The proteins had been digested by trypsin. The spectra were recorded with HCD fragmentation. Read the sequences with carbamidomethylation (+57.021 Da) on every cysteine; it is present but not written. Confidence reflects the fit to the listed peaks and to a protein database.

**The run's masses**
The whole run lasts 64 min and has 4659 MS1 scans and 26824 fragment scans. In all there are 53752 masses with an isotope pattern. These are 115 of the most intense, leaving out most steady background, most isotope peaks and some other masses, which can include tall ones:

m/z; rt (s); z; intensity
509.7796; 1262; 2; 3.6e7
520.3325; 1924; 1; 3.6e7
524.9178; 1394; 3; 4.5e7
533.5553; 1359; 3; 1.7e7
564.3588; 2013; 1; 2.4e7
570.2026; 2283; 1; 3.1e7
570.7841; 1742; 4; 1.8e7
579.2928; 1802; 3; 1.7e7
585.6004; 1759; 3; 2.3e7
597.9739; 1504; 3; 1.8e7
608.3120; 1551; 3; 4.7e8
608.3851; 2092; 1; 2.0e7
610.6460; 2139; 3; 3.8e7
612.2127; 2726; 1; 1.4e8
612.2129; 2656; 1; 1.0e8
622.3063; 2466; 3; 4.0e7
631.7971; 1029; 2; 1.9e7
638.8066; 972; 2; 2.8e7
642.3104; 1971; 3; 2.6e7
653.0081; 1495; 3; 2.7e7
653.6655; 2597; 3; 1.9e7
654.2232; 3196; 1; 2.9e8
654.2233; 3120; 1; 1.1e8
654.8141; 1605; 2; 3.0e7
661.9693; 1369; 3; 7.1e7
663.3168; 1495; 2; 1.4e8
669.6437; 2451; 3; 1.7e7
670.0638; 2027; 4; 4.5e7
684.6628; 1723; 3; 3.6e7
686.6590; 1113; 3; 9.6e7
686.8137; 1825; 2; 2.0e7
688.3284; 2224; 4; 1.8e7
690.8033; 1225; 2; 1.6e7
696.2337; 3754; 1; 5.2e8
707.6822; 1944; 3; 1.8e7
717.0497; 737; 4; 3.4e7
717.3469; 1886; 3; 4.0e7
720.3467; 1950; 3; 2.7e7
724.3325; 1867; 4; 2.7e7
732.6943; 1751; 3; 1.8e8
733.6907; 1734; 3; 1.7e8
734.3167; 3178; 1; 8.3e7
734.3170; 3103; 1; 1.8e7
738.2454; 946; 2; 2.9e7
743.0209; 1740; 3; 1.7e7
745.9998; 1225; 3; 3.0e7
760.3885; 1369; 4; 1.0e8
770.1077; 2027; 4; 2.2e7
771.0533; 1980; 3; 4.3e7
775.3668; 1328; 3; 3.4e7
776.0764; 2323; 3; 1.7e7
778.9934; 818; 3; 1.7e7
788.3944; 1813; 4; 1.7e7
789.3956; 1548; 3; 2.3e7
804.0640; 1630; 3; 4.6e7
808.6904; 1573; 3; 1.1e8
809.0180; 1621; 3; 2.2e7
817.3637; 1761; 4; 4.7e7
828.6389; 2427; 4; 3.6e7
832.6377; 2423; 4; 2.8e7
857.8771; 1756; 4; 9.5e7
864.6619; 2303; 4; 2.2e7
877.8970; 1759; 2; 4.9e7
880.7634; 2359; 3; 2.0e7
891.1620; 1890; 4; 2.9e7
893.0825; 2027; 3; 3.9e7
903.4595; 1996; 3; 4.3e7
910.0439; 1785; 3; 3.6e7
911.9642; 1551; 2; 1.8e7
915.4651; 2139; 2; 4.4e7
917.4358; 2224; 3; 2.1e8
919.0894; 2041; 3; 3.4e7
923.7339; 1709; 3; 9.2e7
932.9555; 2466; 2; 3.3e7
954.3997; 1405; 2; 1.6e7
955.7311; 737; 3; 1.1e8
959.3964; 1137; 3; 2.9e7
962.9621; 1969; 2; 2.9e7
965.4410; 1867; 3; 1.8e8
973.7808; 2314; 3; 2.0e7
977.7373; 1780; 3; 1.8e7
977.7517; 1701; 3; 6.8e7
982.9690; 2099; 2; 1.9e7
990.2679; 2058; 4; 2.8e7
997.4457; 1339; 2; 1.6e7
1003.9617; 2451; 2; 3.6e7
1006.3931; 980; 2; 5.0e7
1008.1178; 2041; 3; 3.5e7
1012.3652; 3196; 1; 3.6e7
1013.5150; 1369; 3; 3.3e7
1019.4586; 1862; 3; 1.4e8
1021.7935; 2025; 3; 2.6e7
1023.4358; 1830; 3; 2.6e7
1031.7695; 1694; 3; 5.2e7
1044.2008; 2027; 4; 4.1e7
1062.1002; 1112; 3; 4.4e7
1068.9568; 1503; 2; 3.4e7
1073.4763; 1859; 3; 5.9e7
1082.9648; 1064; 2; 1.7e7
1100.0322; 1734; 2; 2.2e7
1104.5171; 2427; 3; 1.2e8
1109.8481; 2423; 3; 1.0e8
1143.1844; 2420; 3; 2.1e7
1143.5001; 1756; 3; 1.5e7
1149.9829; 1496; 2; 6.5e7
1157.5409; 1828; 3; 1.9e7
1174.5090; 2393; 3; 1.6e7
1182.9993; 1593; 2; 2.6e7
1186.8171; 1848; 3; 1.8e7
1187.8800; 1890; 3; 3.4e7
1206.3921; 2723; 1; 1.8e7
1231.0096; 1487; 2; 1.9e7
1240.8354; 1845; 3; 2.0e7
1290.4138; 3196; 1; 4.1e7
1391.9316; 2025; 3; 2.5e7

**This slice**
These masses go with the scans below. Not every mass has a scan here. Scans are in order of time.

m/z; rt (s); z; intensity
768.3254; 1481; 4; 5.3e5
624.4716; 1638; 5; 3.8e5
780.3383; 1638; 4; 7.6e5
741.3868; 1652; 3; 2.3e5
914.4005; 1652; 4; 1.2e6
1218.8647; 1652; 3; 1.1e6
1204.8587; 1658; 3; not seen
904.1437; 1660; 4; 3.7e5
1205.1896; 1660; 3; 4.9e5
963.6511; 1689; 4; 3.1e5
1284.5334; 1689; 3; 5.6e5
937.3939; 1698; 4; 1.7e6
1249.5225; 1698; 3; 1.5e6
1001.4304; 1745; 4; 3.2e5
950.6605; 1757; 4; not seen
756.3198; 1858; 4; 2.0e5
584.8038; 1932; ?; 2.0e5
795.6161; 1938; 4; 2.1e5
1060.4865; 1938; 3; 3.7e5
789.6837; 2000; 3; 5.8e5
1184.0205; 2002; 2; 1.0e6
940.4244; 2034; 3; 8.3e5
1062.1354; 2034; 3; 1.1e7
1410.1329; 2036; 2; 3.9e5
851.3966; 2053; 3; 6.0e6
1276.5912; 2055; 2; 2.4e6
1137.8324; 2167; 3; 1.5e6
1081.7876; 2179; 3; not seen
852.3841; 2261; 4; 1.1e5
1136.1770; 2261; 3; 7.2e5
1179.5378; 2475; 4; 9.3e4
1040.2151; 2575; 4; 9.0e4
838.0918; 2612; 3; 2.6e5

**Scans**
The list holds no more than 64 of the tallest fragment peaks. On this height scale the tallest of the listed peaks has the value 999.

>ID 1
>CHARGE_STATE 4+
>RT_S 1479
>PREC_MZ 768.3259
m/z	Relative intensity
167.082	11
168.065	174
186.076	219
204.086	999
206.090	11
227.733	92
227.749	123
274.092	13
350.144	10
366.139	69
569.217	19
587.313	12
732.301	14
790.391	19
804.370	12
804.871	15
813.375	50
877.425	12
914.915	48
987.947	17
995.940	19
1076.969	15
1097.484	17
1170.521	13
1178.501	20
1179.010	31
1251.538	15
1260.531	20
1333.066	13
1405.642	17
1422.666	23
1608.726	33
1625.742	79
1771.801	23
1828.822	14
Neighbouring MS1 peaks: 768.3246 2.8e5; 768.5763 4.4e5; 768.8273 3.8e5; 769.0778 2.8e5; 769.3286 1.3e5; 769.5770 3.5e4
Best match: no peptide assigned

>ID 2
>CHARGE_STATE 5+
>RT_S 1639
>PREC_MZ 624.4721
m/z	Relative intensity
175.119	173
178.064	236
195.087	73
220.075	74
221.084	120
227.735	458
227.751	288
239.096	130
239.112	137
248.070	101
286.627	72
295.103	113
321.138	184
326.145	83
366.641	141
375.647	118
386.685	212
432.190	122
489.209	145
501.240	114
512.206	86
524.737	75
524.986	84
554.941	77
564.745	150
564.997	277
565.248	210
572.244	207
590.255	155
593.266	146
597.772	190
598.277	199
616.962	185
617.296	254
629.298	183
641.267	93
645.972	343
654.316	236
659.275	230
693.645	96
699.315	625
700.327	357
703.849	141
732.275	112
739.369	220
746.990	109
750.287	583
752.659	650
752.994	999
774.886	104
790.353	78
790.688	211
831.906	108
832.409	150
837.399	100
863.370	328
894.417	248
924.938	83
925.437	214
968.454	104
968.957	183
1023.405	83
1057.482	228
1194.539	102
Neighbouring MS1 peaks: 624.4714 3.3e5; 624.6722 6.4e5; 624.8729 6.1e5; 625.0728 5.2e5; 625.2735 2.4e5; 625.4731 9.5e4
Best match: HTSYTCICCSGENAAVLHYGHAGAPNDR
Certainty: confident, 99%
Peak assignments: 175.119 y1+; 195.087 int(GH); 220.075 int(CS-CO); 239.112 b2+; 248.070 int(CS); 286.627 b5-H2O++; 326.145 b3+; 366.641 b6-H2O++; 375.647 b6++; 432.190 b7++; 489.209 b4+; 501.240 y4+; 512.206 b8++; 554.941 y16+++; 572.244 b5-H2O+; 590.255 b5+; 597.772 y11++; 598.277 y11++ iso1; 616.962 y18+++; 617.296 y18+++ iso1; 629.298 y6+; 645.972 y19+++; 654.316 y12++; 699.315 y20+++; 703.849 y13++; 732.275 b6-H2O+; 739.369 y14++; 750.287 b6+; 752.659 y21+++; 752.994 y21+++ iso1; 774.886 y15++; 790.353 y22+++; 790.688 y22+++ iso1; 831.906 y16++; 832.409 y16++ iso1; 837.399 y8+; 863.370 b7+; 894.417 y9+; 924.938 y18++; 968.454 y19++; 968.957 y19++ iso1; 1023.405 b8+; 1057.482 y10+; 1194.539 y11+

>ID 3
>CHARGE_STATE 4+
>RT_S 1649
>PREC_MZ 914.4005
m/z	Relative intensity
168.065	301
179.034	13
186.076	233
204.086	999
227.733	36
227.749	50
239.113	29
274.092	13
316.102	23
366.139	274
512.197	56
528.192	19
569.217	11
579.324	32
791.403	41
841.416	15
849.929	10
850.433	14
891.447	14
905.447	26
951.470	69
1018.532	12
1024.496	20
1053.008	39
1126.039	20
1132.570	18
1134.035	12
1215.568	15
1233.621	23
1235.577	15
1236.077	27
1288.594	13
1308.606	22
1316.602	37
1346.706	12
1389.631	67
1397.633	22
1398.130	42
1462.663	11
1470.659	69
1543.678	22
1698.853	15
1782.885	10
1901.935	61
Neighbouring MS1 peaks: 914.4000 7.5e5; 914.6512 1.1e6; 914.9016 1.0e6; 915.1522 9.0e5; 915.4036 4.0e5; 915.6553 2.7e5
Best match: THNLTNLNPDLQYR with an N-glycan of about 1956 Da, composition not settled
Certainty: fairly confident, 90%
Peak assignments: 168.065 HexNAc-2H2O; 186.076 HexNAc-H2O; 204.086 HexNAc; 239.113 b2+; 366.139 HexHexNAc; 512.197 HexHexNAcFuc; 528.192 Hex2HexNAc; 579.324 y4+; 791.403 y6+; 849.929 Y0++; 850.433 Y0++ iso1; 905.447 y7+; 951.470 Y1++; 1018.532 y8+; 1024.496 Y1+Fuc++; 1053.008 Y2++; 1126.039 Y2+Fuc++; 1132.570 y9+; 1134.035 Y3++; 1233.621 b11+; 1346.706 y11+; 1698.853 Y0+; 1901.935 Y1+

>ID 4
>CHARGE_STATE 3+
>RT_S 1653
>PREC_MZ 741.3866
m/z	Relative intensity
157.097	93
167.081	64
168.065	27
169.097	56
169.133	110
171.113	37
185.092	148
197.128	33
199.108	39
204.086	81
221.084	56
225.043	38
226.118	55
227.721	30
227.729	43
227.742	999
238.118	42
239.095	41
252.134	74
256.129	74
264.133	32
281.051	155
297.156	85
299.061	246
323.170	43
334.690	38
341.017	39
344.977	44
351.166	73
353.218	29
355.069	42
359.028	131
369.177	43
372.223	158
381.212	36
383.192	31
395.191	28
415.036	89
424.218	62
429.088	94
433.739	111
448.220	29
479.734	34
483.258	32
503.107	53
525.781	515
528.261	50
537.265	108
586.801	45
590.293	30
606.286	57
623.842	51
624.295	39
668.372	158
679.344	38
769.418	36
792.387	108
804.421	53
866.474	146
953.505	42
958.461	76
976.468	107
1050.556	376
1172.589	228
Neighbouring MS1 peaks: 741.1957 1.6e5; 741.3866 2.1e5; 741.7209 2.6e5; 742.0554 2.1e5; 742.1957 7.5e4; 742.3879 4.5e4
Best match: EPAAPASPAPSPVPSPTPAQPQK
Certainty: confident, 99%
Peak assignments: 157.097 int(SP-CO); 167.081 int(SP-H2O); 169.097 int(PA); 169.133 int(PV-CO); 185.092 int(SP); 197.128 int(PV); 199.108 a2+; 226.118 int(QP); 238.118 int(PAS-H2O); 256.129 int(PAS); 297.156 int(PAQ); 334.690 y6++; 351.166 b4-H2O+; 369.177 b4+; 372.223 y3+; 381.212 int(PSPV); 383.192 int(PSPT); 424.218 int(PASPA); 433.739 y8++; 448.220 b5-H2O+; 483.258 y4-NH3+; 525.781 y10++; 537.265 b6+; 606.286 b7-H2O+; 623.842 y12++; 624.295 b7+; 668.372 y6+; 769.418 y7+; 792.387 b9+; 866.474 y8+; 953.505 y9+; 958.461 b11-H2O+; 976.468 b11+; 1050.556 y10+; 1172.589 b13+

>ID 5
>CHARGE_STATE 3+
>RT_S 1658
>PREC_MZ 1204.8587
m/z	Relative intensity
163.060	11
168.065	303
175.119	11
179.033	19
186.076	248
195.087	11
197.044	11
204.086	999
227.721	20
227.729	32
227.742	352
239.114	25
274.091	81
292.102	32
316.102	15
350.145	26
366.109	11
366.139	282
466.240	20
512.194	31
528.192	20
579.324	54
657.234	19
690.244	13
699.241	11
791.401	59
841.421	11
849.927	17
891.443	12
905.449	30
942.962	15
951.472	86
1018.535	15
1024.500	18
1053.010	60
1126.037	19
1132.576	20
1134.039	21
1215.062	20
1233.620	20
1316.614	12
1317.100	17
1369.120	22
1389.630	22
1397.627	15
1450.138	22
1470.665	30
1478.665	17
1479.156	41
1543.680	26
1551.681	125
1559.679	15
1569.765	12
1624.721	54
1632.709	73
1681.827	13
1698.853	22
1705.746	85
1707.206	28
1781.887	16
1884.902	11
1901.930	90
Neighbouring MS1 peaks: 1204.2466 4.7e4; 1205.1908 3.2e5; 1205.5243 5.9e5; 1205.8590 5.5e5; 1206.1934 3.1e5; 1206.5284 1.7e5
Best match: THNLTNLNPDLQYR plus an N-glycan near 1914 Da; its composition is open
Certainty: fairly confident, 90%
Peak assignments: 168.065 HexNAc-2H2O; 175.119 y1+; 186.076 HexNAc-H2O; 204.086 HexNAc; 239.114 b2+; 274.091 NeuAc-H2O; 292.102 NeuAc; 366.139 HexHexNAc; 466.240 b4+; 528.192 Hex2HexNAc; 579.324 y4+; 657.234 HexHexNAcNeuAc; 791.401 y6+; 849.927 Y0++; 905.449 y7+; 951.472 Y1++; 1018.535 y8+; 1053.010 Y2++; 1132.576 y9+; 1134.039 Y3++; 1215.062 Y4++; 1233.620 b11+; 1698.853 Y0+; 1901.930 Y1+

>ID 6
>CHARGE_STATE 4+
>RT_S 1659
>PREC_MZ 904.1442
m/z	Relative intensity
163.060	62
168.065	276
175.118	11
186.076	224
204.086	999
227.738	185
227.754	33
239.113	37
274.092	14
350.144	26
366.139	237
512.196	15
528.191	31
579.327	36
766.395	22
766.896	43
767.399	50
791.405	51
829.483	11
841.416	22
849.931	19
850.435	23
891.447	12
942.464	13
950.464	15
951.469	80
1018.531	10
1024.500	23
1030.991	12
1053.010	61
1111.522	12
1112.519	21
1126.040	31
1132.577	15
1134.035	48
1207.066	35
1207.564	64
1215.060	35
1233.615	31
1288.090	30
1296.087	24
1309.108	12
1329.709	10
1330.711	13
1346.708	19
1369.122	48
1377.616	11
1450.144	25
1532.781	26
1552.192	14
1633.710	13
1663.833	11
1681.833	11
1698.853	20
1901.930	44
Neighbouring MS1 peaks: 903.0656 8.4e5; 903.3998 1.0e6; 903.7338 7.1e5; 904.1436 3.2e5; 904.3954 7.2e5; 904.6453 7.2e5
Best match: THNLTNLNPDLQYR, glycosylated (about 1915 Da of glycan, composition uncertain)
Certainty: fairly confident, 90%
Peak assignments: 168.065 HexNAc-2H2O; 175.118 y1+; 186.076 HexNAc-H2O; 204.086 HexNAc; 239.113 b2+; 366.139 HexHexNAc; 512.196 HexHexNAcFuc; 528.191 Hex2HexNAc; 579.327 y4+; 791.405 y6+; 849.931 Y0++; 850.435 Y0++ iso1; 951.469 Y1++; 1018.531 y8+; 1024.500 Y1+Fuc++; 1053.010 Y2++; 1126.040 Y2+Fuc++; 1132.577 y9+; 1134.035 Y3++; 1215.060 Y4++; 1233.615 b11+; 1296.087 Y5++; 1346.708 y11+; 1698.853 Y0+; 1901.930 Y1+

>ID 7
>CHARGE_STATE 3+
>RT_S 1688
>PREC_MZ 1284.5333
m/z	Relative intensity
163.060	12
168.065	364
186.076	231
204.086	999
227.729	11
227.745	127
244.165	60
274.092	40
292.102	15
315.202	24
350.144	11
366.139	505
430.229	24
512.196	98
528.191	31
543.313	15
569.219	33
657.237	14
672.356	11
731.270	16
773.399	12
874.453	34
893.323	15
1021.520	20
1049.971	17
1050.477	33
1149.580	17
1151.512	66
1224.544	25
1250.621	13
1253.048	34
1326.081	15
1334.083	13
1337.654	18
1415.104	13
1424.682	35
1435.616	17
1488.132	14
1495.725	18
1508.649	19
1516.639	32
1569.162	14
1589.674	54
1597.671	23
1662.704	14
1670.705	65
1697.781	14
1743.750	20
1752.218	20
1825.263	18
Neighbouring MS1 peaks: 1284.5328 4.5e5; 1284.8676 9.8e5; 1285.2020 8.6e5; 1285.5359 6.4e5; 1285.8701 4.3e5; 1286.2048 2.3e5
Best match: GTNESDASSTQFTTEIDAPK, glycosylated (about 1753 Da of glycan, composition uncertain)
Certainty: fairly confident, 90%
Peak assignments: 168.065 HexNAc-2H2O; 186.076 HexNAc-H2O; 204.086 HexNAc; 244.165 y2+; 315.202 y3+; 366.139 HexHexNAc; 430.229 y4+; 512.196 HexHexNAcFuc; 528.191 Hex2HexNAc; 543.313 y5+; 657.237 b7-H2O+; 672.356 y6+; 773.399 y7+; 874.453 y8+; 1021.520 y9+; 1049.971 Y0++; 1050.477 Y0++ iso1; 1149.580 y10+; 1151.512 Y1++; 1224.544 Y1+Fuc++; 1250.621 y11+; 1253.048 Y2++; 1326.081 Y2+Fuc++; 1334.083 Y3++; 1337.654 y12+; 1415.104 Y4++; 1424.682 y13+; 1495.725 y14+; 1697.781 y16+

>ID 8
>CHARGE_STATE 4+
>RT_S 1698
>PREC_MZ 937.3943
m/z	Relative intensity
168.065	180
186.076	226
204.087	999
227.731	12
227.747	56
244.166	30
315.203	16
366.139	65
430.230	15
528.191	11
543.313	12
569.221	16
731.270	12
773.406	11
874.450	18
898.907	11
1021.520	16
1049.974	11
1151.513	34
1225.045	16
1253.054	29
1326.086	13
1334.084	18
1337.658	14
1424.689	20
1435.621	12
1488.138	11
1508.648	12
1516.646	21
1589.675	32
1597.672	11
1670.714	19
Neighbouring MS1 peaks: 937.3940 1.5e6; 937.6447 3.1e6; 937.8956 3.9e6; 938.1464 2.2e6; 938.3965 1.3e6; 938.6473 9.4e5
Best match: GTNESDASSTQFTTEIDAPK, glycosylated (about 1648 Da of glycan, composition uncertain)
Certainty: fairly confident, 90%
Peak assignments: 168.065 HexNAc-2H2O; 186.076 HexNAc-H2O; 204.087 HexNAc; 244.166 y2+; 315.203 y3+; 366.139 HexHexNAc; 430.230 y4+; 528.191 Hex2HexNAc; 543.313 y5+; 773.406 y7+; 874.450 y8+; 1021.520 y9+; 1049.974 Y0++; 1151.513 Y1++; 1253.054 Y2++; 1326.086 Y2+Fuc++; 1334.084 Y3++; 1337.658 y12+; 1424.689 y13+

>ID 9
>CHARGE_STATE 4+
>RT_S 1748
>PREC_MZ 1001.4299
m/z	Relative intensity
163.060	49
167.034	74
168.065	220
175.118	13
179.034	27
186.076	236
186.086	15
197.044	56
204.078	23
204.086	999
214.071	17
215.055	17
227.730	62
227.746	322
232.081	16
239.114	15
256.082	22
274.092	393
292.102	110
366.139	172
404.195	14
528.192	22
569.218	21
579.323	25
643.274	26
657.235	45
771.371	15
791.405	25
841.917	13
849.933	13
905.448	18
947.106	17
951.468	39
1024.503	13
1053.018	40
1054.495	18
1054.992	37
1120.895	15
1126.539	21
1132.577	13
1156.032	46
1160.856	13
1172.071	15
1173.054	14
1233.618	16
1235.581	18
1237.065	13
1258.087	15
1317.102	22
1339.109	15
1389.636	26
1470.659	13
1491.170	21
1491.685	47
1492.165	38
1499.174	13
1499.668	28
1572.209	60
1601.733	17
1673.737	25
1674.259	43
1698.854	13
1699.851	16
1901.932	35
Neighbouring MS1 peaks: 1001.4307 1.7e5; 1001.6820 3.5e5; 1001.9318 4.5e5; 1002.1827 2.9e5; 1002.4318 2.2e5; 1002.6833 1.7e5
Best match: THN[Glycan:HexNAc6Hex4Fuc1NeuAc1]LTNLNPDLQYR
Certainty: fairly confident, 90%
Peak assignments: 168.065 HexNAc-2H2O; 175.118 y1+; 186.076 HexNAc-H2O; 204.086 HexNAc; 239.114 b2+; 274.092 NeuAc-H2O; 292.102 NeuAc; 366.139 HexHexNAc; 528.192 Hex2HexNAc; 579.323 y4+; 657.235 HexHexNAcNeuAc; 791.405 y6+; 849.933 Y0++; 905.448 y7+; 951.468 Y1++; 1024.503 Y1+Fuc++; 1053.018 Y2++; 1132.577 y9+; 1233.618 b11+; 1698.854 Y0+; 1699.851 Y0+ iso1; 1901.932 Y1+

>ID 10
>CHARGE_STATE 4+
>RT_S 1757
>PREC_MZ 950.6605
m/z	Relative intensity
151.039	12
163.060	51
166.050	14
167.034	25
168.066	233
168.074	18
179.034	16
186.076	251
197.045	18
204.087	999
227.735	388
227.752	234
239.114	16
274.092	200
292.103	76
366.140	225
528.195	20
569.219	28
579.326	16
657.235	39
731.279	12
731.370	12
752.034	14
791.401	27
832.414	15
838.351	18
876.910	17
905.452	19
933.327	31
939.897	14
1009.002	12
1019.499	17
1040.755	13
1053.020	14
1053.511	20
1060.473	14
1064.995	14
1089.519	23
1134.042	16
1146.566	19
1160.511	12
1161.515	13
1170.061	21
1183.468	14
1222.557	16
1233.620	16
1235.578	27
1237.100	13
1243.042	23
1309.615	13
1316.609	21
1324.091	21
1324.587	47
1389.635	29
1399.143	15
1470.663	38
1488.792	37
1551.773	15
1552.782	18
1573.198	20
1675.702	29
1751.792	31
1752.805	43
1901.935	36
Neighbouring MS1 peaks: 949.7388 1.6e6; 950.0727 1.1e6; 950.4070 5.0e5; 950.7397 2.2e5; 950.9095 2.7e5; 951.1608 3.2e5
Best match: THNLTNLNPDLQYR with an N-glycan of about 2101 Da, composition not settled
Certainty: fairly confident, 90%
Peak assignments: 168.066 HexNAc-2H2O; 168.074 b3-H2O++; 186.076 HexNAc-H2O; 204.087 HexNAc; 239.114 b2+; 274.092 NeuAc-H2O; 292.103 NeuAc; 366.140 HexHexNAc; 528.195 Hex2HexNAc; 579.326 y4+; 657.235 HexHexNAcNeuAc; 791.401 y6+; 905.452 y7+; 1053.020 Y2++; 1134.042 Y3++; 1233.620 b11+; 1901.935 Y1+

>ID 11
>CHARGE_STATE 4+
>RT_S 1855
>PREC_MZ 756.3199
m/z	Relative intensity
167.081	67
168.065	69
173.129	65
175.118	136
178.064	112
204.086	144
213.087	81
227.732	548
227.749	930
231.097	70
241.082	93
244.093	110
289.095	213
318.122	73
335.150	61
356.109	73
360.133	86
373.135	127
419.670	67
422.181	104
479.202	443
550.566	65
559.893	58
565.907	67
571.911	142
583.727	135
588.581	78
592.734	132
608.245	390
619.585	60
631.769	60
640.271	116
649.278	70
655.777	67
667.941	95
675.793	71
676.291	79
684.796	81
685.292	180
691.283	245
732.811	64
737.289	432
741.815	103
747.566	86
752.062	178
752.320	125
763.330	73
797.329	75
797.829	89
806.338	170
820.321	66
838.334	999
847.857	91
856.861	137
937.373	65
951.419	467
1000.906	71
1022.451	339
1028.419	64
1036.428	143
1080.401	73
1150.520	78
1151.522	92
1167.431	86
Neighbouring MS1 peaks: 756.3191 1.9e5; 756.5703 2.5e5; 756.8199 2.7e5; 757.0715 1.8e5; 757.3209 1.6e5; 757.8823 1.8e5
Best match: QEDCPGSHSVSLANETCQALTEEGSCR
Certainty: confident, 99%
Peak assignments: 175.118 y1+; 231.097 y4-H2O++; 241.082 b2-NH3+; 244.093 int(NE); 289.095 int(CQ); 318.122 y2-NH3+; 335.150 y2+; 356.109 b3-NH3+; 360.133 int(CQA); 373.135 b3+; 419.670 y7++; 422.181 y3+; 479.202 y4+; 583.727 b11-H2O++; 592.734 b11++; 608.245 y5+; 640.271 b12-H2O++; 649.278 b12++; 655.777 y11++; 675.793 b13-H2O++; 676.291 b13-H2O++ iso1; 684.796 b13++; 732.811 b14-H2O++; 737.289 y6+; 741.815 b14++; 752.062 precursor-NH3++++; 752.320 precursor-NH3++++ iso1; 797.329 b15-H2O++; 797.829 b15-NH3++; 806.338 b15++; 820.321 y7-H2O+; 838.334 y7+; 847.857 b16-H2O++; 856.861 b16++; 951.419 y8+; 1000.906 b18++; 1022.451 y9+; 1036.428 b19++; 1080.401 b10-NH3+; 1150.520 y10+; 1151.522 y10+ iso1; 1167.431 b11-NH3+

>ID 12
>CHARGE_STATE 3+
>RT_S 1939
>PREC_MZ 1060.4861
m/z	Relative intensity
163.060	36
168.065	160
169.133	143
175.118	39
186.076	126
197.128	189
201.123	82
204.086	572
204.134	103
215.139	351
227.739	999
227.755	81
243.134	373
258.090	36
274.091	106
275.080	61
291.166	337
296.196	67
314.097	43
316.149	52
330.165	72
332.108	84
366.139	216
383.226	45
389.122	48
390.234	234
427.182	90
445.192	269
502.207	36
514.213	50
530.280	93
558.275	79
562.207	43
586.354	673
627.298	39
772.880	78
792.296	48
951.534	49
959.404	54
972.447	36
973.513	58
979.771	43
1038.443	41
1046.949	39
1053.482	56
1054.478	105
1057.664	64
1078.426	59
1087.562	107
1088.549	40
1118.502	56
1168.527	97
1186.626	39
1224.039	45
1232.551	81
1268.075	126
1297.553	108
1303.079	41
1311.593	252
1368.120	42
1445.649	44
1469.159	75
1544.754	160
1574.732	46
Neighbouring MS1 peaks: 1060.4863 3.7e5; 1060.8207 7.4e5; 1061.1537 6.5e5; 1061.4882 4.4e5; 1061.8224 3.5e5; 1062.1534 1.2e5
Best match: LESDISAQTEYCHTPCTVNCNIPVVSGK
Certainty: confident, 99%
Peak assignments: 169.133 int(PV-CO); 197.128 int(PV); 201.123 int(IS); 204.134 y2+; 215.139 a2+; 243.134 b2+; 258.090 int(PC); 275.080 int(NC); 291.166 y3+; 296.196 int(PVV); 314.097 int(ESD-H2O); 316.149 int(SDI); 330.165 b3+; 332.108 int(ESD); 383.226 int(PVVS); 389.122 int(NCN); 390.234 y4+; 427.182 b4-H2O+; 445.192 b4+; 502.207 int(NCNI); 530.280 a5+; 558.275 b5+; 562.207 int(YCHT); 586.354 y6+; 627.298 b6-H2O+; 772.880 y14++; 973.513 y9+; 979.771 y26+++; 1038.443 b18-NH3++; 1046.949 b18++; 1053.482 y18++; 1054.478 precursor-H2O+++; 1087.562 y10+; 1168.527 y20++; 1186.626 y11+; 1224.039 y21-NH3++; 1232.551 y21++; 1268.075 y22++; 1297.553 b22++; 1303.079 y23-NH3++; 1311.593 y23++; 1368.120 y24++; 1469.159 y26++; 1544.754 y14+

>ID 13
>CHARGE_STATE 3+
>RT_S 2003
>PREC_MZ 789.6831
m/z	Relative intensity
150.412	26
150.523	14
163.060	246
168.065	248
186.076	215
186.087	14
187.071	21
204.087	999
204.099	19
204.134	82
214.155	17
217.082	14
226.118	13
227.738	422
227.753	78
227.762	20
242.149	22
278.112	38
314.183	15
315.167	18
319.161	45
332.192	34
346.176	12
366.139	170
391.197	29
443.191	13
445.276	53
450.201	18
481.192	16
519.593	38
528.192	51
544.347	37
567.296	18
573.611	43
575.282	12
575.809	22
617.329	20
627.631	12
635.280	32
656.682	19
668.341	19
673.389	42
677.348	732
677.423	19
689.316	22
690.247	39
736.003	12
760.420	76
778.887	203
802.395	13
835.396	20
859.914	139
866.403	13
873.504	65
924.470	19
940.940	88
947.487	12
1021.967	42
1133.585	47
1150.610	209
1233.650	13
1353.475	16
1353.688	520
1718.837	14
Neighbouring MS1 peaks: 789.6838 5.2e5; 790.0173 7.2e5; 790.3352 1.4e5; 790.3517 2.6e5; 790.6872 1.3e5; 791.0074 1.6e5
Best match: YN[Glycan:HexNAc2Hex5]LSEVLQGK
Certainty: fairly confident, 90%
Peak assignments: 168.065 HexNAc-2H2O; 186.076 HexNAc-H2O; 186.087 int(QG); 204.087 HexNAc; 204.134 y2+; 214.155 int(LQ-CO); 217.082 int(SE); 242.149 int(LQ); 278.112 b2+; 314.183 y3-H2O+; 315.167 y3-NH3+; 332.192 y3+; 366.139 HexHexNAc; 391.197 b3+; 445.276 y4+; 519.593 Y2+++; 528.192 Hex2HexNAc; 544.347 y5+; 573.611 Y3+++; 575.809 Y0++; 627.631 Y4+++; 673.389 y6+; 677.348 Y1++; 689.316 b6-NH3+; 760.420 y7+; 778.887 Y2++; 802.395 b7-NH3+; 859.914 Y3++; 873.504 y8+; 940.940 Y4++; 947.487 b8+; 1021.967 Y5++; 1150.610 Y0+; 1353.688 Y1+; 1718.837 Y3+

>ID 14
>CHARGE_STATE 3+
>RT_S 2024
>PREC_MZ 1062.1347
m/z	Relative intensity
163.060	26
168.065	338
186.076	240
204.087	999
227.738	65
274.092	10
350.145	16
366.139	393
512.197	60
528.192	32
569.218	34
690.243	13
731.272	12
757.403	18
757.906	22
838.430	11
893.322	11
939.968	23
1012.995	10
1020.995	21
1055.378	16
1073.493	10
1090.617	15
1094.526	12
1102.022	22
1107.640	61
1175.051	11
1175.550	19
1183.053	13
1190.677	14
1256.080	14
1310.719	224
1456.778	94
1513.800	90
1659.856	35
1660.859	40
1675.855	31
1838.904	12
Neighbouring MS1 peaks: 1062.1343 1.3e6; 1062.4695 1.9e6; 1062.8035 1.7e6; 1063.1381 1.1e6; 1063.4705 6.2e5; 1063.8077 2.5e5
Best match: none found

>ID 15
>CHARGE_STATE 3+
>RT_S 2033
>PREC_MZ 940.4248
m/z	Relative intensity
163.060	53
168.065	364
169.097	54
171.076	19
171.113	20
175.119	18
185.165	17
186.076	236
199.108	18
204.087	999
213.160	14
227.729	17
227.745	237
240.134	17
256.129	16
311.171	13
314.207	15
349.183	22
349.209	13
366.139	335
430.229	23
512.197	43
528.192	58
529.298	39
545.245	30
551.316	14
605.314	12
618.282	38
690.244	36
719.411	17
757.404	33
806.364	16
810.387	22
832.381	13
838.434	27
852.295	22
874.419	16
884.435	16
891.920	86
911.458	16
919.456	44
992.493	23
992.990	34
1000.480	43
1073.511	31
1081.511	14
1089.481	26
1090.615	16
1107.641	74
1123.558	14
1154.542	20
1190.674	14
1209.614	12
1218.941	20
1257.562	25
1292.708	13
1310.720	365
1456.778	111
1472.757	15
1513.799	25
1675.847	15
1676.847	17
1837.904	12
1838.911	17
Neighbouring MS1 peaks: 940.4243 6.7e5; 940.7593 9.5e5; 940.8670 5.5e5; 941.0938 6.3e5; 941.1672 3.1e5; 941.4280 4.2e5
Best match: VLTLANFTTK plus an N-glycan near 1712 Da; its composition is open
Certainty: fairly confident, 90%
Peak assignments: 168.065 HexNAc-2H2O; 185.165 a2+; 186.076 HexNAc-H2O; 204.087 HexNAc; 213.160 b2+; 314.207 b3+; 349.209 y3+; 366.139 HexHexNAc; 512.197 HexHexNAcFuc; 528.192 Hex2HexNAc; 757.404 Y2++; 838.434 Y3++; 919.456 Y4++; 1000.480 Y5++; 1107.641 Y0+; 1310.720 Y1+; 1456.778 Y1+Fuc+; 1513.799 Y2+; 1675.847 Y3+; 1676.847 Y3+ iso1; 1837.904 Y4+; 1838.911 Y4+ iso1

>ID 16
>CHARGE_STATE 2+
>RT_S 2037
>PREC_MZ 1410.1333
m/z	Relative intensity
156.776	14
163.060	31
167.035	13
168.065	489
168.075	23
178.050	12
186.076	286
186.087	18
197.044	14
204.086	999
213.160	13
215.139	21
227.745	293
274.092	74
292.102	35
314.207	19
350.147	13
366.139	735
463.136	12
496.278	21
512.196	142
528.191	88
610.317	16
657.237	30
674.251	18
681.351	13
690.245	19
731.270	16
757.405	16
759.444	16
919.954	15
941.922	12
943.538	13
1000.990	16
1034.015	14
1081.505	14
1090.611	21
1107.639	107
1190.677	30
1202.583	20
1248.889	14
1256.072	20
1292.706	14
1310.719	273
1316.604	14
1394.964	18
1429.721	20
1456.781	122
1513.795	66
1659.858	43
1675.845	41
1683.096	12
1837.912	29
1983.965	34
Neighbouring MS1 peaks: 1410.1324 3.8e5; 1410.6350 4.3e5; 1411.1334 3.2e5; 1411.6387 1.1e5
Best match: VLTLANFTTK plus an N-glycan near 1712 Da; its composition is open
Certainty: fairly confident, 90%
Peak assignments: 168.065 HexNAc-2H2O; 186.076 HexNAc-H2O; 186.087 int(AN); 204.086 HexNAc; 213.160 b2+; 215.139 int(LT); 314.207 b3+; 366.139 HexHexNAc; 496.278 y4+; 512.196 HexHexNAcFuc; 528.191 Hex2HexNAc; 610.317 y5+; 681.351 y6+; 757.405 Y2++; 759.444 b7+; 943.538 b9-H2O+; 1107.639 Y0+; 1310.719 Y1+; 1456.781 Y1+Fuc+; 1513.795 Y2+; 1659.858 Y2+Fuc+; 1675.845 Y3+; 1837.912 Y4+

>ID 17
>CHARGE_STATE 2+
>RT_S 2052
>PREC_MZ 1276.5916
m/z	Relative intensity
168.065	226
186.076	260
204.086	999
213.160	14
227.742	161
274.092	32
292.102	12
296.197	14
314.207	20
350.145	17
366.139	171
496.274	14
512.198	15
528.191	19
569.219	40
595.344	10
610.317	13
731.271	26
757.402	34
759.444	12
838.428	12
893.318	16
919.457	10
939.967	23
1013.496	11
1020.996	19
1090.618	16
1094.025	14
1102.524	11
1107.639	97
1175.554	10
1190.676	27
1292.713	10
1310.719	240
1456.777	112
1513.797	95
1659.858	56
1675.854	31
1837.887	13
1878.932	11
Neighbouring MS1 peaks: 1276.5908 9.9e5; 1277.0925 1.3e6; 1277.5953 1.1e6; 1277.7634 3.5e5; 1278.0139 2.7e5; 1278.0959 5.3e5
Best match: VLTLANFTTK carrying about 1445 Da of N-glycan of unsettled composition
Certainty: fairly confident, 90%
Peak assignments: 168.065 HexNAc-2H2O; 186.076 HexNAc-H2O; 204.086 HexNAc; 213.160 b2+; 296.197 b3-H2O+; 314.207 b3+; 366.139 HexHexNAc; 496.274 y4+; 512.198 HexHexNAcFuc; 528.191 Hex2HexNAc; 595.344 b6-NH3+; 610.317 y5+; 757.402 Y2++; 759.444 b7+; 838.428 Y3++; 919.457 Y4++; 1107.639 Y0+; 1310.719 Y1+; 1456.777 Y1+Fuc+; 1513.797 Y2+; 1659.858 Y2+Fuc+; 1675.854 Y3+; 1837.887 Y4+

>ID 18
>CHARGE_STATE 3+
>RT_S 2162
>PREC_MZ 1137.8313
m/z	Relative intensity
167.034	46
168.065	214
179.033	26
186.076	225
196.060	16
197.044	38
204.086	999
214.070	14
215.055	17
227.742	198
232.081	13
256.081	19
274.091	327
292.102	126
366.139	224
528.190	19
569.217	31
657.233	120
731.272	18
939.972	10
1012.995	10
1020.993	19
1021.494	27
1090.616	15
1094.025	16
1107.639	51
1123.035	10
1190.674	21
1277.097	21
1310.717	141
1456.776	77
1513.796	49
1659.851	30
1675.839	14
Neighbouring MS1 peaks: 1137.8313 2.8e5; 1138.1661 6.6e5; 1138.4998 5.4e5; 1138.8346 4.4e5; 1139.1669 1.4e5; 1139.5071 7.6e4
Best match: unidentified

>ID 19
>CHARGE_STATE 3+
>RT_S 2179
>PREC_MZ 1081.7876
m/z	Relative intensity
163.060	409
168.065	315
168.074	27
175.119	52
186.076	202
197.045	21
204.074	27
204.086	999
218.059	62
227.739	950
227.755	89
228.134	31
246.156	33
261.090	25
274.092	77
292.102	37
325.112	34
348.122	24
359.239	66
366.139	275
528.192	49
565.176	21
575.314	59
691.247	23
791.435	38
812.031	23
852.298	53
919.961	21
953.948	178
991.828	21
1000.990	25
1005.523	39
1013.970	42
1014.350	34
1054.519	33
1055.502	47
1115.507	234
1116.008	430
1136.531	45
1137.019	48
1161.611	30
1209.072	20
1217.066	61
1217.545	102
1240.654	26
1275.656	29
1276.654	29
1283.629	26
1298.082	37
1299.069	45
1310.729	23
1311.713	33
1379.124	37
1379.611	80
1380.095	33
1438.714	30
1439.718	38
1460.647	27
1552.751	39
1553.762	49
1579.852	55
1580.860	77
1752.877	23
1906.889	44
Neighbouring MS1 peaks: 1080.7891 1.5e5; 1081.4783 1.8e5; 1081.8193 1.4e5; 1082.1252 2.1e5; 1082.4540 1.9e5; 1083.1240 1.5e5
Best match: GCMESINYNGVNITDLAR plus an N-glycan near 1216 Da; its composition is open
Certainty: fairly confident, 90%
Peak assignments: 168.065 HexNAc-2H2O; 175.119 y1+; 186.076 HexNAc-H2O; 204.086 HexNAc; 218.059 b2+; 228.134 int(IN); 246.156 y2+; 261.090 int(ME); 348.122 int(MES); 359.239 y3+; 366.139 HexHexNAc; 528.192 Hex2HexNAc; 565.176 b5+; 575.314 y5+; 1013.970 Y0++; 1115.507 Y1++; 1116.008 Y1++ iso1; 1298.082 Y3++

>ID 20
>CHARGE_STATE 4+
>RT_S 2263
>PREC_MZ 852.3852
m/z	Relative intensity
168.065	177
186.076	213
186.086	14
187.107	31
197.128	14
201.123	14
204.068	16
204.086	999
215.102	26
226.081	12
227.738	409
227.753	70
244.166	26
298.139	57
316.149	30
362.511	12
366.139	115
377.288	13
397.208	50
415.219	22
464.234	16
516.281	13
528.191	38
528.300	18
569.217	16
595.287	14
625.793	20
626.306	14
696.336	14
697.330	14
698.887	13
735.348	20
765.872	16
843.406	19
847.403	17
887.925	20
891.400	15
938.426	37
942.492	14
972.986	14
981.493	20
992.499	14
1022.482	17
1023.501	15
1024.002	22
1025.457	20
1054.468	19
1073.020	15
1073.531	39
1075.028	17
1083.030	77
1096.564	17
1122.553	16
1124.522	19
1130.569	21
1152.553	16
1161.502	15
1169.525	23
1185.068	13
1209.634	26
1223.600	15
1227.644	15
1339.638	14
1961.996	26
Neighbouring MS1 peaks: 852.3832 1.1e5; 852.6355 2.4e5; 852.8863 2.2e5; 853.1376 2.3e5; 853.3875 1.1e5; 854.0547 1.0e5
Best match: DVTVIEGEVATISCQVNK, glycosylated (about 1445 Da of glycan, composition uncertain)
Certainty: fairly confident, 90%
Peak assignments: 168.065 HexNAc-2H2O; 186.076 HexNAc-H2O; 187.107 a2+; 201.123 int(VT); 204.086 HexNAc; 215.102 b2+; 298.139 b3-H2O+; 316.149 b3+; 366.139 HexHexNAc; 397.208 b4-H2O+; 415.219 b4+; 528.191 Hex2HexNAc; 528.300 b5+; 735.348 y6+; 765.872 y14-NH3++; 843.406 b8+; 981.493 Y0++; 1083.030 Y1++; 1096.564 b11-H2O+; 1209.634 b12-H2O+; 1227.644 b12+; 1961.996 Y0+

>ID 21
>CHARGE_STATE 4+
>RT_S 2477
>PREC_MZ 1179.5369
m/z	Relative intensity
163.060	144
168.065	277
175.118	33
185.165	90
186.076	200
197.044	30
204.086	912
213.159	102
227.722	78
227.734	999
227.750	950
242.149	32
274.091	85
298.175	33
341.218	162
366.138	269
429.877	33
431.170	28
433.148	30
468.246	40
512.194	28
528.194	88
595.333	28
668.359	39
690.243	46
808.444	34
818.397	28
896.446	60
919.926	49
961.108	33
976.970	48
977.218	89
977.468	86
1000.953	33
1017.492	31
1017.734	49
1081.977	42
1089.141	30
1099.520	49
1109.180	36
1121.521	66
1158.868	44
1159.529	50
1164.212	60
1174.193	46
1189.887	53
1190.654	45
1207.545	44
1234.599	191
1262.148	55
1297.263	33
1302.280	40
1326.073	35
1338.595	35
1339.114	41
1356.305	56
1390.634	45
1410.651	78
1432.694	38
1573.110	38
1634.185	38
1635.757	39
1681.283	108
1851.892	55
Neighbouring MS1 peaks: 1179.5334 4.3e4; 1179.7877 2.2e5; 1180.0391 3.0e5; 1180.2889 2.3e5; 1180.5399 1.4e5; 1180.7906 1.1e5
Best match: VLQPLSSTSLYVCGTNAFQPTCDHLNLTSFK with an N-glycan of about 1216 Da, composition not settled
Certainty: fairly confident, 90%
Peak assignments: 168.065 HexNAc-2H2O; 185.165 a2+; 186.076 HexNAc-H2O; 204.086 HexNAc; 213.159 b2+; 298.175 y5++; 341.218 b3+; 366.138 HexHexNAc; 433.148 int(CGTN); 528.194 Hex2HexNAc; 808.444 b8-H2O+; 976.970 Y2++++; 977.218 Y2++++ iso1; 977.468 Y2++++ iso2; 1234.599 y10+; 1302.280 Y2+++; 1339.114 b24++; 1356.305 Y3+++; 1432.694 y12+

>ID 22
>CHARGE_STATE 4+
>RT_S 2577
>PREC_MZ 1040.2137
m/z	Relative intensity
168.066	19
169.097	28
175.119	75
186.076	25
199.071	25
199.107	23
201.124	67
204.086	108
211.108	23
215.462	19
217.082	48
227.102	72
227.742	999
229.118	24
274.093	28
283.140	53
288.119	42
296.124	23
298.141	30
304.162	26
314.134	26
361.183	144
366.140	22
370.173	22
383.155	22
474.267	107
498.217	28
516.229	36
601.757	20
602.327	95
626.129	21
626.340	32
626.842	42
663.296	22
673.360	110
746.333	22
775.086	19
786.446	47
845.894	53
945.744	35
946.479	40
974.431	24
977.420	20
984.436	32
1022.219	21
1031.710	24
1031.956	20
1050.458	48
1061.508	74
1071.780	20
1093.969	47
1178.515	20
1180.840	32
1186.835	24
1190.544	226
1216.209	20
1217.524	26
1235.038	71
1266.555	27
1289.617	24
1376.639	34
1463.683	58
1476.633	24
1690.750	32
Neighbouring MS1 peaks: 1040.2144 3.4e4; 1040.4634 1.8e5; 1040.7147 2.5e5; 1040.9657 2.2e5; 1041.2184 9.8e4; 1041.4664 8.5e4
Best match: EVSEAFTSTGFDCHTSPVFSPANPESSVEDCLAQLGER
Certainty: confident, 99%
Peak assignments: 169.097 int(PA); 175.119 y1+; 199.071 int(SE-H2O); 199.107 int(PE-CO); 201.124 a2+; 211.108 b2-H2O+; 217.082 int(SE); 227.102 int(PE); 229.118 b2+; 283.140 int(PAN); 288.119 int(SEA); 296.124 int(PES-H2O); 298.141 b3-H2O+; 304.162 y2+; 314.134 int(PES); 361.183 y3+; 370.173 int(SPAN); 474.267 y4+; 498.217 b5-H2O+; 516.229 b5+; 602.327 y5+; 663.296 b6+; 673.360 y6+; 746.333 b7-H2O+; 786.446 y7+; 946.479 y8+; 1050.458 b19++; 1061.508 y9+; 1093.969 b20++; 1190.544 y10+; 1235.038 b23++; 1289.617 y11+; 1376.639 y12+; 1463.683 y13+

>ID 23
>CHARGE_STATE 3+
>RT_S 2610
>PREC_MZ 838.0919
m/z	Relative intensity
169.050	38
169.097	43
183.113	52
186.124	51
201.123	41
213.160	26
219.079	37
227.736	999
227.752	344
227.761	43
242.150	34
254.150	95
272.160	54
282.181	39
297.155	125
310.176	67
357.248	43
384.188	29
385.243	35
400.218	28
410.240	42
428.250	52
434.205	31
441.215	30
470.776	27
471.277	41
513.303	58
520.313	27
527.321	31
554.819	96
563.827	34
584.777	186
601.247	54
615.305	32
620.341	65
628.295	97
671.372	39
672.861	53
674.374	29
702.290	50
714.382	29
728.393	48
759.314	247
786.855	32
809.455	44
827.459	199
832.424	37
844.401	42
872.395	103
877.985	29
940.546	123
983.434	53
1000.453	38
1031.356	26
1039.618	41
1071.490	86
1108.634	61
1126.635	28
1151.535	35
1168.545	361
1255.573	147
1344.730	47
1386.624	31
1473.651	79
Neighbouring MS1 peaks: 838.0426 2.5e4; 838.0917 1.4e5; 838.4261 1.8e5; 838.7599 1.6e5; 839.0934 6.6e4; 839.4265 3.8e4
Best match: ISALQSAGVIVSMSPAQLGTCMYK
Certainty: confident, 99%
Peak assignments: 169.097 int(PA); 183.113 b2-H2O+; 201.123 b2+; 213.160 int(VI); 219.079 int(SM); 242.150 int(LQ); 254.150 b3-H2O+; 272.160 b3+; 297.155 int(PAQ); 310.176 y2+; 357.248 a4+; 384.188 int(SPAQ); 385.243 b4+; 400.218 int(SALQ); 410.240 int(PAQL); 441.215 y3+; 513.303 b5+; 584.777 y10++; 601.247 y4+; 628.295 y11++; 671.372 b7+; 702.290 y5+; 728.393 b8+; 759.314 y6+; 786.855 y14++; 809.455 b9-H2O+; 827.459 b9+; 832.424 precursor-NH3+++; 872.395 y7+; 940.546 b10+; 983.434 y8-NH3+; 1000.453 y8+; 1039.618 b11+; 1071.490 y9+; 1108.634 b12-H2O+; 1126.635 b12+; 1151.535 y10-NH3+; 1168.545 y10+; 1255.573 y11+; 1344.730 b14+; 1386.624 y12+; 1473.651 y13+

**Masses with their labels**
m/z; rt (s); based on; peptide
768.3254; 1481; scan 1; unknown
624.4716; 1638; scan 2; HTSYTCICCSGENAAVLHYGHAGAPNDR
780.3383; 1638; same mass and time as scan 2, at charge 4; HTSYTCICCSGENAAVLHYGHAGAPNDR
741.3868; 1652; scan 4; EPAAPASPAPSPVPSPTPAQPQK
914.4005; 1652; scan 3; THNLTNLNPDLQYR, glycosylated (about 1956 Da of glycan, composition uncertain)
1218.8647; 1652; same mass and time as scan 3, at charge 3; THNLTNLNPDLQYR plus an N-glycan near 1956 Da; its composition is open
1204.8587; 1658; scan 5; THNLTNLNPDLQYR plus an N-glycan near 1914 Da; its composition is open
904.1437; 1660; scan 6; THNLTNLNPDLQYR plus an N-glycan near 1915 Da; its composition is open
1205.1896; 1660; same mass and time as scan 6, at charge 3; THNLTNLNPDLQYR with an N-glycan of about 1915 Da, composition not settled
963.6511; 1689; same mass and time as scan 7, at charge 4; GTNESDASSTQFTTEIDAPK, glycosylated (about 1753 Da of glycan, composition uncertain)
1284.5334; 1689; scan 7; GTNESDASSTQFTTEIDAPK with an N-glycan of about 1753 Da, composition not settled
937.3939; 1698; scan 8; GTNESDASSTQFTTEIDAPK, glycosylated (about 1648 Da of glycan, composition uncertain)
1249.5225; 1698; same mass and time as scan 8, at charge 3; GTNESDASSTQFTTEIDAPK plus an N-glycan near 1648 Da; its composition is open
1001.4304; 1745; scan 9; THN[Glycan:HexNAc6Hex4Fuc1NeuAc1]LTNLNPDLQYR
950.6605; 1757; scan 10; THNLTNLNPDLQYR with an N-glycan of about 2101 Da, composition not settled
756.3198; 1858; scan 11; QEDCPGSHSVSLANETCQALTEEGSCR
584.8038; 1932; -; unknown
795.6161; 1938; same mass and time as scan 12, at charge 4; LESDISAQTEYCHTPCTVNCNIPVVSGK
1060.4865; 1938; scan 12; LESDISAQTEYCHTPCTVNCNIPVVSGK
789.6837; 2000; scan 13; YN[Glycan:HexNAc2Hex5]LSEVLQGK
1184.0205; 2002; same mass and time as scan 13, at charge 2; YN[Glycan:HexNAc2Hex5]LSEVLQGK
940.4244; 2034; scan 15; VLTLANFTTK, glycosylated (about 1712 Da of glycan, composition uncertain)
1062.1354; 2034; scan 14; unknown
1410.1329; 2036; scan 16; VLTLANFTTK carrying about 1712 Da of N-glycan of unsettled composition
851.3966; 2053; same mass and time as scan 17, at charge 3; VLTLANFTTK carrying about 1445 Da of N-glycan of unsettled composition
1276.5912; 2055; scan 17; VLTLANFTTK, glycosylated (about 1445 Da of glycan, composition uncertain)
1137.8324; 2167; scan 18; unknown
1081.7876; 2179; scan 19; GCMESINYNGVNITDLAR with an N-glycan of about 1216 Da, composition not settled
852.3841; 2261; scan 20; DVTVIEGEVATISCQVNK carrying about 1445 Da of N-glycan of unsettled composition
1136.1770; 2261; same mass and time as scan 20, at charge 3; DVTVIEGEVATISCQVNK with an N-glycan of about 1445 Da, composition not settled
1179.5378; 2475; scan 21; VLQPLSSTSLYVCGTNAFQPTCDHLNLTSFK carrying about 1216 Da of N-glycan of unsettled composition
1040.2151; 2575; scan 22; EVSEAFTSTGFDCHTSPVFSPANPESSVEDCLAQLGER
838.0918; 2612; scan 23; ISALQSAGVIVSMSPAQLGTCMYK